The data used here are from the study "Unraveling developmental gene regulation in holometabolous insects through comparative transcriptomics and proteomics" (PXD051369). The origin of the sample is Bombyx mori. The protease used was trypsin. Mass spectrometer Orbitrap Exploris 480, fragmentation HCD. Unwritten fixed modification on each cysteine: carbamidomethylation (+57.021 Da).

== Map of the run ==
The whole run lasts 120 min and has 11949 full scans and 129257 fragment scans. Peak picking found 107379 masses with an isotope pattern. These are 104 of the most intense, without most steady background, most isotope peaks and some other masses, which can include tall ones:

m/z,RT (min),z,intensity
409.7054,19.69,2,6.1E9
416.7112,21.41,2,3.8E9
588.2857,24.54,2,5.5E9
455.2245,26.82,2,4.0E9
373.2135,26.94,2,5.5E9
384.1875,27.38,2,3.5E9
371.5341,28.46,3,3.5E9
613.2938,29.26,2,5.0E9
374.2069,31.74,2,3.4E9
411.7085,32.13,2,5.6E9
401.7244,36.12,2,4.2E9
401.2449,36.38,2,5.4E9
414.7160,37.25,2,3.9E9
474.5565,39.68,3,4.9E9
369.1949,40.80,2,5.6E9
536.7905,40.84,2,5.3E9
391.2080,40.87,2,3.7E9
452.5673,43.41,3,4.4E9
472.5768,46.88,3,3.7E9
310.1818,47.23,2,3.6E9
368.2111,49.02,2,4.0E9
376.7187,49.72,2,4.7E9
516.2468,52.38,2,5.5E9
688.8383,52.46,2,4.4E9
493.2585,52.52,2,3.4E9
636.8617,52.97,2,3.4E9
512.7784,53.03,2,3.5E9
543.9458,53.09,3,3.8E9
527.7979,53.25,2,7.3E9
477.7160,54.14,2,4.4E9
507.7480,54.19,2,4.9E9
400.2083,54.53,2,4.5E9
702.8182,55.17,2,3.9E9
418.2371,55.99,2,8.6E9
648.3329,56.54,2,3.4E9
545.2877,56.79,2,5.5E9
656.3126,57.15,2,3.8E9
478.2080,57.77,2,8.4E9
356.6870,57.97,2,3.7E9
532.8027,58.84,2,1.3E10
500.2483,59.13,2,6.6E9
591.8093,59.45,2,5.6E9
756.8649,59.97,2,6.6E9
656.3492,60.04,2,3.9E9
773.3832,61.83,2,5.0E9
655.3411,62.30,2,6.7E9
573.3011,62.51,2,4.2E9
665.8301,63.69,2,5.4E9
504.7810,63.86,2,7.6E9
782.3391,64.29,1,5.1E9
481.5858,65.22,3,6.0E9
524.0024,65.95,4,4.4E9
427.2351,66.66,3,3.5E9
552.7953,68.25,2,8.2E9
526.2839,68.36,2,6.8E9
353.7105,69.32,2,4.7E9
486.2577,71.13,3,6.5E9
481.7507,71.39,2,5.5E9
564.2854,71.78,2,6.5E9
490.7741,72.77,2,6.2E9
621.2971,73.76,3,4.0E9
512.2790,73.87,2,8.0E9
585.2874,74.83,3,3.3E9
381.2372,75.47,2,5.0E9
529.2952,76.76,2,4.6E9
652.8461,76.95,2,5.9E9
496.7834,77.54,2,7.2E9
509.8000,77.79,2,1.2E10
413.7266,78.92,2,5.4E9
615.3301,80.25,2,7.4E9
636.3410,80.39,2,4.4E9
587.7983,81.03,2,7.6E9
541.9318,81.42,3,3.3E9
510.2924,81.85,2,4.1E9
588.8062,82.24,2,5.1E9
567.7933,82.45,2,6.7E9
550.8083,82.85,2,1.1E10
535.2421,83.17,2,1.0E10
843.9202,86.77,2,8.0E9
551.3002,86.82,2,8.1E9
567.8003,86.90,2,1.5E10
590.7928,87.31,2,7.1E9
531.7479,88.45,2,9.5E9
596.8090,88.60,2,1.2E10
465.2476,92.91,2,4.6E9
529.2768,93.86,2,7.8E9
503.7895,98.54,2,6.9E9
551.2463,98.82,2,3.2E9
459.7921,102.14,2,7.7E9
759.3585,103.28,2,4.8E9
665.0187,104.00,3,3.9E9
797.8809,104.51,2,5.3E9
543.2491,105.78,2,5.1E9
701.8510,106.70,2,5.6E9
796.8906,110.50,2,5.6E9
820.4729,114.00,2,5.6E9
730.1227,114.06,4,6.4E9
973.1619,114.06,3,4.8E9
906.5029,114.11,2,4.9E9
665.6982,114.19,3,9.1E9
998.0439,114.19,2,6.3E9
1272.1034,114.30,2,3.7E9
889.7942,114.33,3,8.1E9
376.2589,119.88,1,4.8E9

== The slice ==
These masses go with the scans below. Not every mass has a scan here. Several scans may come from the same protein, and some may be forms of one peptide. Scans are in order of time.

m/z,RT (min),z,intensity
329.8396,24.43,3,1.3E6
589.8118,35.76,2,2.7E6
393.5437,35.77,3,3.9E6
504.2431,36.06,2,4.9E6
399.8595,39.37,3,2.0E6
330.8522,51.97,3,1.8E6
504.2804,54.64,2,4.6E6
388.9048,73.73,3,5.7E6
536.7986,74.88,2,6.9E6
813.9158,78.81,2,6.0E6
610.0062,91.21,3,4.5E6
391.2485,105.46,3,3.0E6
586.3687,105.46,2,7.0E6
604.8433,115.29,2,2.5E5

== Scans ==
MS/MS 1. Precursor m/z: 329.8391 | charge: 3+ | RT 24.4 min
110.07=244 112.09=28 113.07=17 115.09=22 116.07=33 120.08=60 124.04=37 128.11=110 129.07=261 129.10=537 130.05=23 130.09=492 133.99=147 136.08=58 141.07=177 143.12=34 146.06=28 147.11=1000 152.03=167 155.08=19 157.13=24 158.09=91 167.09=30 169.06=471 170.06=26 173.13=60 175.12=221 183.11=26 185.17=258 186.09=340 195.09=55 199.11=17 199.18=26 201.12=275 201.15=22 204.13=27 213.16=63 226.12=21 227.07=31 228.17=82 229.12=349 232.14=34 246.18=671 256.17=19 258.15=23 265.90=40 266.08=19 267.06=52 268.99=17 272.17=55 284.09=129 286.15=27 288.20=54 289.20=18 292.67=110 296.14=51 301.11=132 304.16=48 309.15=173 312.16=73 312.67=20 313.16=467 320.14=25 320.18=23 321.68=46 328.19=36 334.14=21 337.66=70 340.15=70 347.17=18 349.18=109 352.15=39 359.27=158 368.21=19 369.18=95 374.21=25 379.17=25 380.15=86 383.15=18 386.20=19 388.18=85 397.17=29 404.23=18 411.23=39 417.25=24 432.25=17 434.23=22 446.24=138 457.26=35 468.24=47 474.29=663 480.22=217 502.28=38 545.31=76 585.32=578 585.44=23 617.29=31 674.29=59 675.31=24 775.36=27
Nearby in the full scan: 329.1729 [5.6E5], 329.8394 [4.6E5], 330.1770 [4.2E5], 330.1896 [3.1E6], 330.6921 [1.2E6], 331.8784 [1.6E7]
Peptide candidates: {"LVTGHMSSR": "90%"}
Peak labels: 110.07 is imm H | 112.09 is imm R-NH3 | 158.09 is y1-NH3 | 175.12 is y1 | 185.17 is a2 | 213.16 is b2 | 309.15 is y5++ | 337.66 is y6++ | 349.18 is y3 | 379.17 is y7-H2O++ | 388.18 is y7++ | 480.22 is y4 | 617.29 is y5 | 674.29 is y6 | 775.36 is y7

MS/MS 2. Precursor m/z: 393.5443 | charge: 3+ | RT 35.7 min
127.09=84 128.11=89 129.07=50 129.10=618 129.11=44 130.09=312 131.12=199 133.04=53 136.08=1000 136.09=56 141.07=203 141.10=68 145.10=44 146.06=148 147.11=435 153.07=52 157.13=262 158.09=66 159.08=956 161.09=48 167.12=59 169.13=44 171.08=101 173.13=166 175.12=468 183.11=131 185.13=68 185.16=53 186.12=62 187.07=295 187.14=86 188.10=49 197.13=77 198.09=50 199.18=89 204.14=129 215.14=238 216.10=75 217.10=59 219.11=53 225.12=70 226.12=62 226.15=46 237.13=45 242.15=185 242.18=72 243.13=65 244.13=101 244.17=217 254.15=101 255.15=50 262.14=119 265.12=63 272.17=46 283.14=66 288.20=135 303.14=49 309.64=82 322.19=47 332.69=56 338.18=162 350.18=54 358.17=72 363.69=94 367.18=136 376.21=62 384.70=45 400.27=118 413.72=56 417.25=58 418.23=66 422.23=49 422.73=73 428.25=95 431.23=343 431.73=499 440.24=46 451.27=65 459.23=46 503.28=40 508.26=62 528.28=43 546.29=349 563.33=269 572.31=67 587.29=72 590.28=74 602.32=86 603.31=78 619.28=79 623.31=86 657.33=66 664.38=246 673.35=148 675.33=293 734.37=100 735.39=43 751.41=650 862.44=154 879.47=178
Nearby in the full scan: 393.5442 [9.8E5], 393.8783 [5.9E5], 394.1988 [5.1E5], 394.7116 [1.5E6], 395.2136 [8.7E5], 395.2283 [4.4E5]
Peptide candidates: {"DAIQSTYRPK": "99%"}
Peak labels: 129.10 is y1-H2O | 129.11 is imm R | 130.09 is y1-NH3 | 136.08 is imm Y | 147.11 is y1 | 157.13 is internal-AI-CO | 159.08 is a2 | 185.13 is internal-AI | 187.07 is b2 | 188.10 is internal-QS-CO | 198.09 is internal-QS-H2O | 216.10 is internal-QS | 226.15 is y2-H2O | 237.13 is internal-TY-CO | 242.15 is internal-IQ | 244.17 is y2 | 265.12 is internal-TY | 332.69 is y5++ | 376.21 is y6++ | 400.27 is y3 | 431.23 is y7-H2O++ | 431.73 is y7-NH3++ | 440.24 is y7++ | 459.23 is b8-H2O++ | 563.33 is y4 | 664.38 is y5 | 751.41 is y6 | 862.44 is y7-NH3 | 879.47 is y7

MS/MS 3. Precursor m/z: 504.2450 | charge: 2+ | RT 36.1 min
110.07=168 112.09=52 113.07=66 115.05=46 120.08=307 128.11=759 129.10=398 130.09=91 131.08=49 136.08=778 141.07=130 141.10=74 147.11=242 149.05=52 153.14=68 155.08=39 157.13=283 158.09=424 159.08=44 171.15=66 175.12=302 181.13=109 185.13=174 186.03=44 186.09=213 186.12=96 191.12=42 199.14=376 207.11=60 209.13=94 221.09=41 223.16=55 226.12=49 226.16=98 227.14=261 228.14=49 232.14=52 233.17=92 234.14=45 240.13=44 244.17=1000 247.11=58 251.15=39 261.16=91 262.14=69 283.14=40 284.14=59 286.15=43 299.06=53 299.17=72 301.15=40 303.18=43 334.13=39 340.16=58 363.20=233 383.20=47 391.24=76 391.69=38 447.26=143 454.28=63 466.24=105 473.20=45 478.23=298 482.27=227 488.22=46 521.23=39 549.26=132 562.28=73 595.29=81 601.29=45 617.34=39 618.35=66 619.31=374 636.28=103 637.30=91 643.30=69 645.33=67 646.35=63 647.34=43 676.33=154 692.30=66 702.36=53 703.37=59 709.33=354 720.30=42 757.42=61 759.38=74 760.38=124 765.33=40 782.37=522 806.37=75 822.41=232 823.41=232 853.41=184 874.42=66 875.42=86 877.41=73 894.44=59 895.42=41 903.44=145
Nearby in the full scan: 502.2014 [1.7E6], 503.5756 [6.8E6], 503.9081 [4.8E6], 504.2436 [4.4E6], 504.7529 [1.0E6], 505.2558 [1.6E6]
Peptide candidates: {"NALNEYQR": "90%"}
Peak labels: 112.09 is imm R-NH3 | 136.08 is imm Y | 158.09 is a2 | 175.12 is y1 | 186.09 is b2 | 286.15 is y2-NH3 | 299.17 is b3 | 303.18 is y2 | 466.24 is y3 | 595.29 is y4 | 692.30 is y5-NH3 | 709.33 is y5 | 822.41 is y6

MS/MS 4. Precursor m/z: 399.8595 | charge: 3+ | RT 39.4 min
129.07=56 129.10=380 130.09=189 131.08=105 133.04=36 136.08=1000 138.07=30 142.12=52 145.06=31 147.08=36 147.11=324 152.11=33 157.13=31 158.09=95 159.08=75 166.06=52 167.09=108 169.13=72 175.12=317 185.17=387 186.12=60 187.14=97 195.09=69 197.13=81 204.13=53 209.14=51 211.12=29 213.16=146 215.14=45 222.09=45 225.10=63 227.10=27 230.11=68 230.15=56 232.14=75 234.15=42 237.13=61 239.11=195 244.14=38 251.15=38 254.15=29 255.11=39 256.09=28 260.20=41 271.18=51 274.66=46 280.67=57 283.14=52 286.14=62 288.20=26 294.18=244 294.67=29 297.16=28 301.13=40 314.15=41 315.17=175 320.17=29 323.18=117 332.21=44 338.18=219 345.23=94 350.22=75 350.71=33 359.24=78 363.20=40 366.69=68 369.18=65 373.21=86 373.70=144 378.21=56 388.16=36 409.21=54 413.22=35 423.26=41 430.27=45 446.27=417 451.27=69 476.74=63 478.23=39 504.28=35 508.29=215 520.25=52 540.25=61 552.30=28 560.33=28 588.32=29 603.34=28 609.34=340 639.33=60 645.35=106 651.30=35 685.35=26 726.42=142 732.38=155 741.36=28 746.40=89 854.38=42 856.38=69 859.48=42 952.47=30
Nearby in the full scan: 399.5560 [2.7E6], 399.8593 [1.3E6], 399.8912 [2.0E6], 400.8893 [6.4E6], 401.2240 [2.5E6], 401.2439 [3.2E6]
Peptide candidates: {"ASSGYSHYIGR": "99%"}
Peak labels: 131.08 is a2 | 136.08 is imm Y | 158.09 is y1-NH3 | 159.08 is b2 | 175.12 is y1 | 232.14 is y2 | 323.18 is y5++ | 345.23 is y3 | 366.69 is y6++ | 388.16 is internal-YSH | 476.74 is y8++ | 508.29 is y4 | 520.25 is y9++ | 645.35 is y5 | 732.38 is y6 | 952.47 is y8
Likely also present: THVLHYSALR (3+, m/z 399.56): 239.11 is b2 | 288.20 is y2 | 338.18 is b3 | 359.24 is y3 | 446.27 is y4 | 451.27 is b4 | 588.32 is b5 | 609.34 is y5 | 746.40 is y6 | 859.48 is y7

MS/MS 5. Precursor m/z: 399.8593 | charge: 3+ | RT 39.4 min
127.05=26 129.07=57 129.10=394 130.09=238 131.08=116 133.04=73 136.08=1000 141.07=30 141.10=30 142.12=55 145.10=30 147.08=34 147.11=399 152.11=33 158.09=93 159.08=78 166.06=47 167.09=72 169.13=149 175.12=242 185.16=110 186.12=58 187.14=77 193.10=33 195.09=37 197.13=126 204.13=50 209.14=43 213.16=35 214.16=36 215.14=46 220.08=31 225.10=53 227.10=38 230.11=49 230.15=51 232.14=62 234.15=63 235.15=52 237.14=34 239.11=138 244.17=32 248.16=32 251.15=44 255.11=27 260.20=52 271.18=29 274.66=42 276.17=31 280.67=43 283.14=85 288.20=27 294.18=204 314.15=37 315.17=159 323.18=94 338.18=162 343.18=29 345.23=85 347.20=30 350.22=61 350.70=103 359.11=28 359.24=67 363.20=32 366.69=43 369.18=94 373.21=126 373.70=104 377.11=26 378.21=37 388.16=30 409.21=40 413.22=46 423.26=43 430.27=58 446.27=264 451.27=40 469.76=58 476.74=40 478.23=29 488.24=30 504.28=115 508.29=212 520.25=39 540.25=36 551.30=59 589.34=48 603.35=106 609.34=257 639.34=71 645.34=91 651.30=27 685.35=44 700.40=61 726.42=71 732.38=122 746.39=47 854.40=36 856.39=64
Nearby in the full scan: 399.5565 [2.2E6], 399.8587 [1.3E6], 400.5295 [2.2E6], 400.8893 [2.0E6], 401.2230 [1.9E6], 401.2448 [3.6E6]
The same precursor as scan 4 and at about the same time. Shared peaks include that scan's y3, y4, y5, y5++, y6, y6++, y8++ and y9++.
Peptide candidates: {"ASSGYSHYIGR": "99%"}
Peak labels: 131.08 is a2 | 136.08 is imm Y | 141.07 is b2-H2O | 158.09 is y1-NH3 | 159.08 is b2 | 175.12 is y1 | 232.14 is y2 | 323.18 is y5++ | 345.23 is y3 | 366.69 is y6++ | 388.16 is internal-YSH | 476.74 is y8++ | 508.29 is y4 | 520.25 is y9++ | 645.34 is y5 | 732.38 is y6
Likely also present: THVLHYSALR (3+, m/z 399.56): 239.11 is b2 | 288.20 is y2 | 338.18 is b3 | 359.24 is y3 | 446.27 is y4 | 451.27 is b4 | 609.34 is y5 | 746.39 is y6

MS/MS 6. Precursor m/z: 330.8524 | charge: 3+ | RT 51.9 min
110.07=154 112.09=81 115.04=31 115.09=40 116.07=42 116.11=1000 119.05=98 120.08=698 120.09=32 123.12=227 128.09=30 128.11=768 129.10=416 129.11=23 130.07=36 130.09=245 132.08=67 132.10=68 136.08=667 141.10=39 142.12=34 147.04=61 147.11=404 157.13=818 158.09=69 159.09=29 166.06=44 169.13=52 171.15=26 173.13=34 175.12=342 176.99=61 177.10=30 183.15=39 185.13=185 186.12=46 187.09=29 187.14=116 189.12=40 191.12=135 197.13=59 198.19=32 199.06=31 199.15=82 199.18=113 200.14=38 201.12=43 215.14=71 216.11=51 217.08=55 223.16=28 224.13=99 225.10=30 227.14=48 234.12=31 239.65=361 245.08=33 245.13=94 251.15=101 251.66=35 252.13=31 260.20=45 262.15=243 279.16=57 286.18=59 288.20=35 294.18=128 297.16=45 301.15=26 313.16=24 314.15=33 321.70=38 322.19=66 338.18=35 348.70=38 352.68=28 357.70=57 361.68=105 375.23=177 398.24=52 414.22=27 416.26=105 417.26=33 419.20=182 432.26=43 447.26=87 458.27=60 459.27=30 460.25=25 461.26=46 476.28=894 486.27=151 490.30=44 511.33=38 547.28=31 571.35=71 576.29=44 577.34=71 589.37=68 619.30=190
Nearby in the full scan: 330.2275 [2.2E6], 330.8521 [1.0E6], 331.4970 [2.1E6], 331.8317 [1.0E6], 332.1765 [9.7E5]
Peptide candidates: {"YLHSPVFK": "99%"}
Peak labels: 110.07 is imm H | 120.08 is imm F | 129.10 is y1-H2O | 130.09 is y1-NH3 | 136.08 is imm Y | 147.11 is y1 | 197.13 is y3++ | 294.18 is y2 | 338.18 is internal-LHS | 348.70 is y6-H2O++ | 357.70 is y6++ | 414.22 is b3 | 490.30 is y4 | 577.34 is y5

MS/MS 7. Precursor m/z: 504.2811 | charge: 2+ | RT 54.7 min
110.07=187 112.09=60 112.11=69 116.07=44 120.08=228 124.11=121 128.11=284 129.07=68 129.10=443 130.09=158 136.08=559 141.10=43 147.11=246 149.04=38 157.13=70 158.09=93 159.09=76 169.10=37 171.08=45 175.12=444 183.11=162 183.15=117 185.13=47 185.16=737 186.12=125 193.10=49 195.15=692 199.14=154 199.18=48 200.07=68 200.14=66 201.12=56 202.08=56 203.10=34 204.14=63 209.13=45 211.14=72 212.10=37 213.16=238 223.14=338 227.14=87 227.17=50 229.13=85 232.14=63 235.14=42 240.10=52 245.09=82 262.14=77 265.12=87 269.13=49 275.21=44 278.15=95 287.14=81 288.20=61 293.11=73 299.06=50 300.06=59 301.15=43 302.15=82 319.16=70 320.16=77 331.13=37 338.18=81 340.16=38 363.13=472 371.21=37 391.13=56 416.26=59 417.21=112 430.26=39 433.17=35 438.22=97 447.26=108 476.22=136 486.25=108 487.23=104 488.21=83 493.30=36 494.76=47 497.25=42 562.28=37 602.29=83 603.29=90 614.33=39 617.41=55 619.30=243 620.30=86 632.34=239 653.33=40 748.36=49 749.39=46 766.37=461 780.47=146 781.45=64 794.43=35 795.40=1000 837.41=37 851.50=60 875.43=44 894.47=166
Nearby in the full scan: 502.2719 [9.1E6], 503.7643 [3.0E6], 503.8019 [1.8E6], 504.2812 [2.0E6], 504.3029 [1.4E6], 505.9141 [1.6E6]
Peptide candidates: {"IVYESAIGR": "99%"}
Peak labels: 112.09 is imm R-NH3 | 136.08 is imm Y | 158.09 is y1-NH3 | 175.12 is y1 | 185.16 is a2 | 195.15 is b2-H2O | 213.16 is b2 | 232.14 is y2 | 416.26 is y4 | 614.33 is y6-H2O | 632.34 is y6 | 795.40 is y7 | 894.47 is y8

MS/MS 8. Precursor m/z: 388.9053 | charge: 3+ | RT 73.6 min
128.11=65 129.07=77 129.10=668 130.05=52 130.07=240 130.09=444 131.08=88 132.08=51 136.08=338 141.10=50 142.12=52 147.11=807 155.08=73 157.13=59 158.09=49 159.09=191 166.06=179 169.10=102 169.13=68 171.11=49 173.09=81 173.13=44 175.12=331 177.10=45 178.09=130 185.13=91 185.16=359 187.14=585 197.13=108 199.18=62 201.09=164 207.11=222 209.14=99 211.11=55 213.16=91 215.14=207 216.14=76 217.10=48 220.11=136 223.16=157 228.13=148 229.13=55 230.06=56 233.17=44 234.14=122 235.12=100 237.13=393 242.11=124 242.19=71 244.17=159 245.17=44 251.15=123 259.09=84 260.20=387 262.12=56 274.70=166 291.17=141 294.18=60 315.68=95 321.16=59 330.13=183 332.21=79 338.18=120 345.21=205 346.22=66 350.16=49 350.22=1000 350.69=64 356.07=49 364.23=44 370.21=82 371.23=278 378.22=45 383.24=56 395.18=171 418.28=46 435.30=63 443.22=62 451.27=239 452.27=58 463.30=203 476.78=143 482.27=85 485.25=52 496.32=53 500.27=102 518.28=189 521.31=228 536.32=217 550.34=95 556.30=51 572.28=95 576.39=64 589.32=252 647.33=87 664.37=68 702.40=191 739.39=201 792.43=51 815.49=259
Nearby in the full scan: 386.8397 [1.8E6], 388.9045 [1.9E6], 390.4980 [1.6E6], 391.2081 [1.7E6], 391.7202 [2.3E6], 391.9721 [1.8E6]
Peptide candidates: {"LVHILAEELK": "99%"}
Peak labels: 129.10 is y1-H2O | 130.09 is y1-NH3 | 147.11 is y1 | 185.16 is a2 | 213.16 is b2 | 242.19 is y2-H2O | 260.20 is y2 | 330.13 is internal-AEE | 332.21 is b3-H2O | 350.22 is b3 | 364.23 is internal-HIL | 371.23 is y3-H2O | 435.30 is a4 | 443.22 is internal-LAEE | 463.30 is b4 | 476.78 is y8++ | 500.27 is y4-H2O | 518.28 is y4 | 576.39 is b5 | 589.32 is y5 | 702.40 is y6 | 815.49 is y7

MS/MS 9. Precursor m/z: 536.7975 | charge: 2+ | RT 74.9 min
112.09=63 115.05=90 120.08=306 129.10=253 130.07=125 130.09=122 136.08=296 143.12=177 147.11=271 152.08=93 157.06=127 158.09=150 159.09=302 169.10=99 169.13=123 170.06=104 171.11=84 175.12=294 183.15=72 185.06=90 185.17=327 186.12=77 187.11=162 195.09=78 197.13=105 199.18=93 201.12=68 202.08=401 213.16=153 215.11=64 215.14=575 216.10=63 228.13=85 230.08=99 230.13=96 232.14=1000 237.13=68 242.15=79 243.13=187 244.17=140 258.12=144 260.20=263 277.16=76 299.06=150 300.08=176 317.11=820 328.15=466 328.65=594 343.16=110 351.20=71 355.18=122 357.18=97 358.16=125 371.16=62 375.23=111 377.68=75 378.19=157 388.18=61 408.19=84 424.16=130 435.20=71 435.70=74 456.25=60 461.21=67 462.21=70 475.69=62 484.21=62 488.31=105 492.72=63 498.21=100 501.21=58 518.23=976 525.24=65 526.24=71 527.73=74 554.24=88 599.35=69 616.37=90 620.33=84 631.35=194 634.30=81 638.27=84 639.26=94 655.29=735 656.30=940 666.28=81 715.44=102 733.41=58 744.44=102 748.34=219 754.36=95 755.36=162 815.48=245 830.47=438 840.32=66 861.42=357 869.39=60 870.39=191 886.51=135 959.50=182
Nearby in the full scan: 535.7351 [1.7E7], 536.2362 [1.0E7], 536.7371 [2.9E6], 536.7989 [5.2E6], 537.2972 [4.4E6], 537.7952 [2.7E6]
Peptide candidates: {"LEDVQLDLK": "90%"}
Peak labels: 129.10 is y1-H2O | 130.09 is y1-NH3 | 147.11 is y1 | 215.14 is a2 | 243.13 is b2 | 260.20 is y2 | 358.16 is b3 | 375.23 is y3 | 488.31 is y4 | 599.35 is y5-NH3 | 616.37 is y5 | 715.44 is y6 | 830.47 is y7 | 959.50 is y8

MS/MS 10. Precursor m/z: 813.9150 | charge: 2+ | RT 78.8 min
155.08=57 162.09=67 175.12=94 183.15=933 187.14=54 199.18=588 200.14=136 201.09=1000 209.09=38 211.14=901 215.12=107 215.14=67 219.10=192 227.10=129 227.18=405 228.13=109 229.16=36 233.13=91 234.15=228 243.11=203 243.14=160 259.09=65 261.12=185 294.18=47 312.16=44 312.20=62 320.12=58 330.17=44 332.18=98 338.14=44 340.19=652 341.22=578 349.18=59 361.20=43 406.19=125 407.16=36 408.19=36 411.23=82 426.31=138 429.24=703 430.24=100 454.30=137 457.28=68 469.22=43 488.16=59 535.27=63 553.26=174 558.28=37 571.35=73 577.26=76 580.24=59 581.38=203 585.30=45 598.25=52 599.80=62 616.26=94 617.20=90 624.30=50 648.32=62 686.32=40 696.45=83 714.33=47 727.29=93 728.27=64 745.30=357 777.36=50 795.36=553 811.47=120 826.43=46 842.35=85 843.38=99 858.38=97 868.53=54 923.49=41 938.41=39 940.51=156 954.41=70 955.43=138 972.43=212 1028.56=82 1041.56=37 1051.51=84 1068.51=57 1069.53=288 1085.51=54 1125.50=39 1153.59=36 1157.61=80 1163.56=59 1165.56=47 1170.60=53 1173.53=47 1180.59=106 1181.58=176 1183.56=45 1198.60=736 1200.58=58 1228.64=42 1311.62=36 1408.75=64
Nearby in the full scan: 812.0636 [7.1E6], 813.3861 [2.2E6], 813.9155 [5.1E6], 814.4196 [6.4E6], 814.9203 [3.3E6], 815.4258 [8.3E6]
Peptide candidates: unknown

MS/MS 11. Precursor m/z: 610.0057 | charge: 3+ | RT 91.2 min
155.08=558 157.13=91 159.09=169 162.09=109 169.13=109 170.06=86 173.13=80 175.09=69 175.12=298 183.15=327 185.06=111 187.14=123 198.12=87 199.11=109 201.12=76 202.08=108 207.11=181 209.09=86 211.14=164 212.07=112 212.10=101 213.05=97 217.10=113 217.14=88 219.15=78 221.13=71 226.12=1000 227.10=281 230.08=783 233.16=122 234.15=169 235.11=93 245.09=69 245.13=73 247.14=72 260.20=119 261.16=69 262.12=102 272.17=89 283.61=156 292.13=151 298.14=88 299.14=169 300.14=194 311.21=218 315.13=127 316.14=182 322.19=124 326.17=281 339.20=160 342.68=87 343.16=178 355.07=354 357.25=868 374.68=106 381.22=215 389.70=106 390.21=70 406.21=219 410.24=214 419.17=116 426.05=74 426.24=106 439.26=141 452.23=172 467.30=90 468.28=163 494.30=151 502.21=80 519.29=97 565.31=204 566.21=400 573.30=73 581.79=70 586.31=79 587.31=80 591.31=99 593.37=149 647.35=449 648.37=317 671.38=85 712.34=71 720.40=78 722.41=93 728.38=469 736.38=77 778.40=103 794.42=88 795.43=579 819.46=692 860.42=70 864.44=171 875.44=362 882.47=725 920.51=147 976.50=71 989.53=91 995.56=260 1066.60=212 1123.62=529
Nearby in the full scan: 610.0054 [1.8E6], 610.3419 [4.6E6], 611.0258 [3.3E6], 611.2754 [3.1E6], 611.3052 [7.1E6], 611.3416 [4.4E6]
Peptide candidates: {"FNKPPPNITPEVLFSK": "99%"}
Peak labels: 234.15 is y2 | 245.09 is b2-NH3 | 262.12 is b2 | 381.22 is y3 | 389.70 is b7-NH3++ | 390.21 is b3 | 410.24 is y7++ | 494.30 is y4 | 565.31 is y10-H2O++ | 593.37 is y5 | 671.38 is y12++ | 722.41 is y6 | 778.40 is b7-NH3 | 795.43 is b7 | 819.46 is y7 | 920.51 is y8
Likely also present: DNLFYIYNR (2+, m/z 609.30): 175.12 is y1 | 230.08 is b2 | 343.16 is b3 | 452.23 is y3 | 728.38 is y5 | 875.44 is y6

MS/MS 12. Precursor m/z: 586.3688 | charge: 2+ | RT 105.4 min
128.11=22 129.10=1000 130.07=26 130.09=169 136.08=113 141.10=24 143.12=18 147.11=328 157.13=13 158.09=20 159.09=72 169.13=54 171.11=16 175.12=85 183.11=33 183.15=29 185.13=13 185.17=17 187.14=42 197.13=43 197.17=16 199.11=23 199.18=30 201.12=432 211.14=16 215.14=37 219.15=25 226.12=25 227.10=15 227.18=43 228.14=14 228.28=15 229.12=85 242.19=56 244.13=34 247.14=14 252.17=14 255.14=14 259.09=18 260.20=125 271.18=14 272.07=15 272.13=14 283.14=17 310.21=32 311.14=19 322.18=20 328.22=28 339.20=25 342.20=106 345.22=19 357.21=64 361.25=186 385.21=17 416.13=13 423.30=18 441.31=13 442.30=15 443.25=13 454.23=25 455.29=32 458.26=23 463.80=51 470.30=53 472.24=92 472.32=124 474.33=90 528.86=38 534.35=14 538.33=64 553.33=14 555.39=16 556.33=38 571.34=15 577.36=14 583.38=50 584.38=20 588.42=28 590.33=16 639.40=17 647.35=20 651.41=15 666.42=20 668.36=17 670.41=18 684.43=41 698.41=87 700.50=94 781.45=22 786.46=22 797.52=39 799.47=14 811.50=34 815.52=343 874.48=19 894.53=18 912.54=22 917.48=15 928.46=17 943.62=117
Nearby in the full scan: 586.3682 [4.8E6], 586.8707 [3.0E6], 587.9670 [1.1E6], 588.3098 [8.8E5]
Peptide candidates: {"DLKDILITLK": "99%"}
Peak labels: 129.10 is y1-H2O | 130.09 is y1-NH3 | 147.11 is y1 | 187.14 is internal-IT-CO | 197.13 is internal-IT-H2O | 199.18 is internal-IL-CO | 201.12 is a2 | 215.14 is internal-IT | 227.18 is internal-IL | 229.12 is b2 | 242.19 is y2-H2O | 244.13 is internal-KD | 260.20 is y2 | 310.21 is internal-LIT-H2O | 328.22 is internal-LIT | 339.20 is b3-H2O | 342.20 is internal-DIL | 357.21 is b3 | 361.25 is y3 | 441.31 is internal-ILIT | 454.23 is b4-H2O | 463.80 is y8-NH3++ | 470.30 is internal-LKDI | 472.24 is b4 | 472.32 is y8++ | 474.33 is y4 | 528.86 is y9++ | 577.36 is precursor-H2O++ | 670.41 is a6 | 698.41 is b6 | 700.50 is y6 | 797.52 is y7-H2O | 811.50 is b7 | 815.52 is y7 | 894.53 is b8-H2O | 912.54 is b8 | 943.62 is y8

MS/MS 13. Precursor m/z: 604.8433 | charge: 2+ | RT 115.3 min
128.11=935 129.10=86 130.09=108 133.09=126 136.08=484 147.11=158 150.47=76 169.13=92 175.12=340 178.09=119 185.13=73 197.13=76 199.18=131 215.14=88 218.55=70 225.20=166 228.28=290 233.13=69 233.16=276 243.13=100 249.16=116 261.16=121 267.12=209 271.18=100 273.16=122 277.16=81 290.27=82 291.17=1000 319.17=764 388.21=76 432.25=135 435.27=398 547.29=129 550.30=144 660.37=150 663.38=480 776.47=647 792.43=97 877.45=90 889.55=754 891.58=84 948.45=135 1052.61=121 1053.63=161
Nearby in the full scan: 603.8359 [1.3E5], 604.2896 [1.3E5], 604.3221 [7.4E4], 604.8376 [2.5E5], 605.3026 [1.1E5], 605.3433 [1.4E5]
Peptide candidates: no peptide assigned

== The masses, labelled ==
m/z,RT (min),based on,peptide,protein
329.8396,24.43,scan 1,LVTGHMSSR,Protein FAM98A (A0A8R2R9G0)
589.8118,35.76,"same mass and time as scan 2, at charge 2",DAIQSTYRPK,Protein FAM98A (A0A8R2R9G0)
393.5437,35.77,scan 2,DAIQSTYRPK,Protein FAM98A (A0A8R2R9G0)
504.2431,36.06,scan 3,NALNEYQR,GB1/RHD3-type G domain-containing protein (A0A8R1WMJ9)
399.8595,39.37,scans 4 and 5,ASSGYSHYIGR,Protein unzipped (A0A8R2ATJ1)
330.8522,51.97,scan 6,YLHSPVFK,GB1/RHD3-type G domain-containing protein (A0A8R1WMJ9)
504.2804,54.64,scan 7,IVYESAIGR,Protein unzipped (A0A8R2ATJ1)
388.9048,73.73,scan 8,LVHILAEELK,Protein FAM98A (A0A8R2R9G0)
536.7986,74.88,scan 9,LEDVQLDLK,Protein unzipped (A0A8R2ATJ1)
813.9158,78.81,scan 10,unknown,-
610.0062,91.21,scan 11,FNKPPPNITPEVLFSK,Protein FAM98A (A0A8R2R9G0)
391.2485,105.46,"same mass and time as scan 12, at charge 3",DLKDILITLK,Protein FAM98A (A0A8R2R9G0)
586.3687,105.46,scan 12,DLKDILITLK,Protein FAM98A (A0A8R2R9G0)
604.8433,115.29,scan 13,unknown,-

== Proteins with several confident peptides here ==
- Scans 1, 2, 8, 11 and 12: 5 peptides of Protein FAM98A (A0A8R2R9G0). These scans cover residues 40-49, 88-96, 144-169 and 243-252 of its 521 residues.
- Scans 3 and 6: 2 peptides of GB1/RHD3-type G domain-containing protein (101742225, A0A8R1WMJ9). These scans cover residues 63-70 and 671-678 of its 751 residues.
- Scans 4, 5, 7 and 9: 3 peptides of Protein unzipped (A0A8R2ATJ1). These scans cover residues 146-165 and 194-202 of its 456 residues.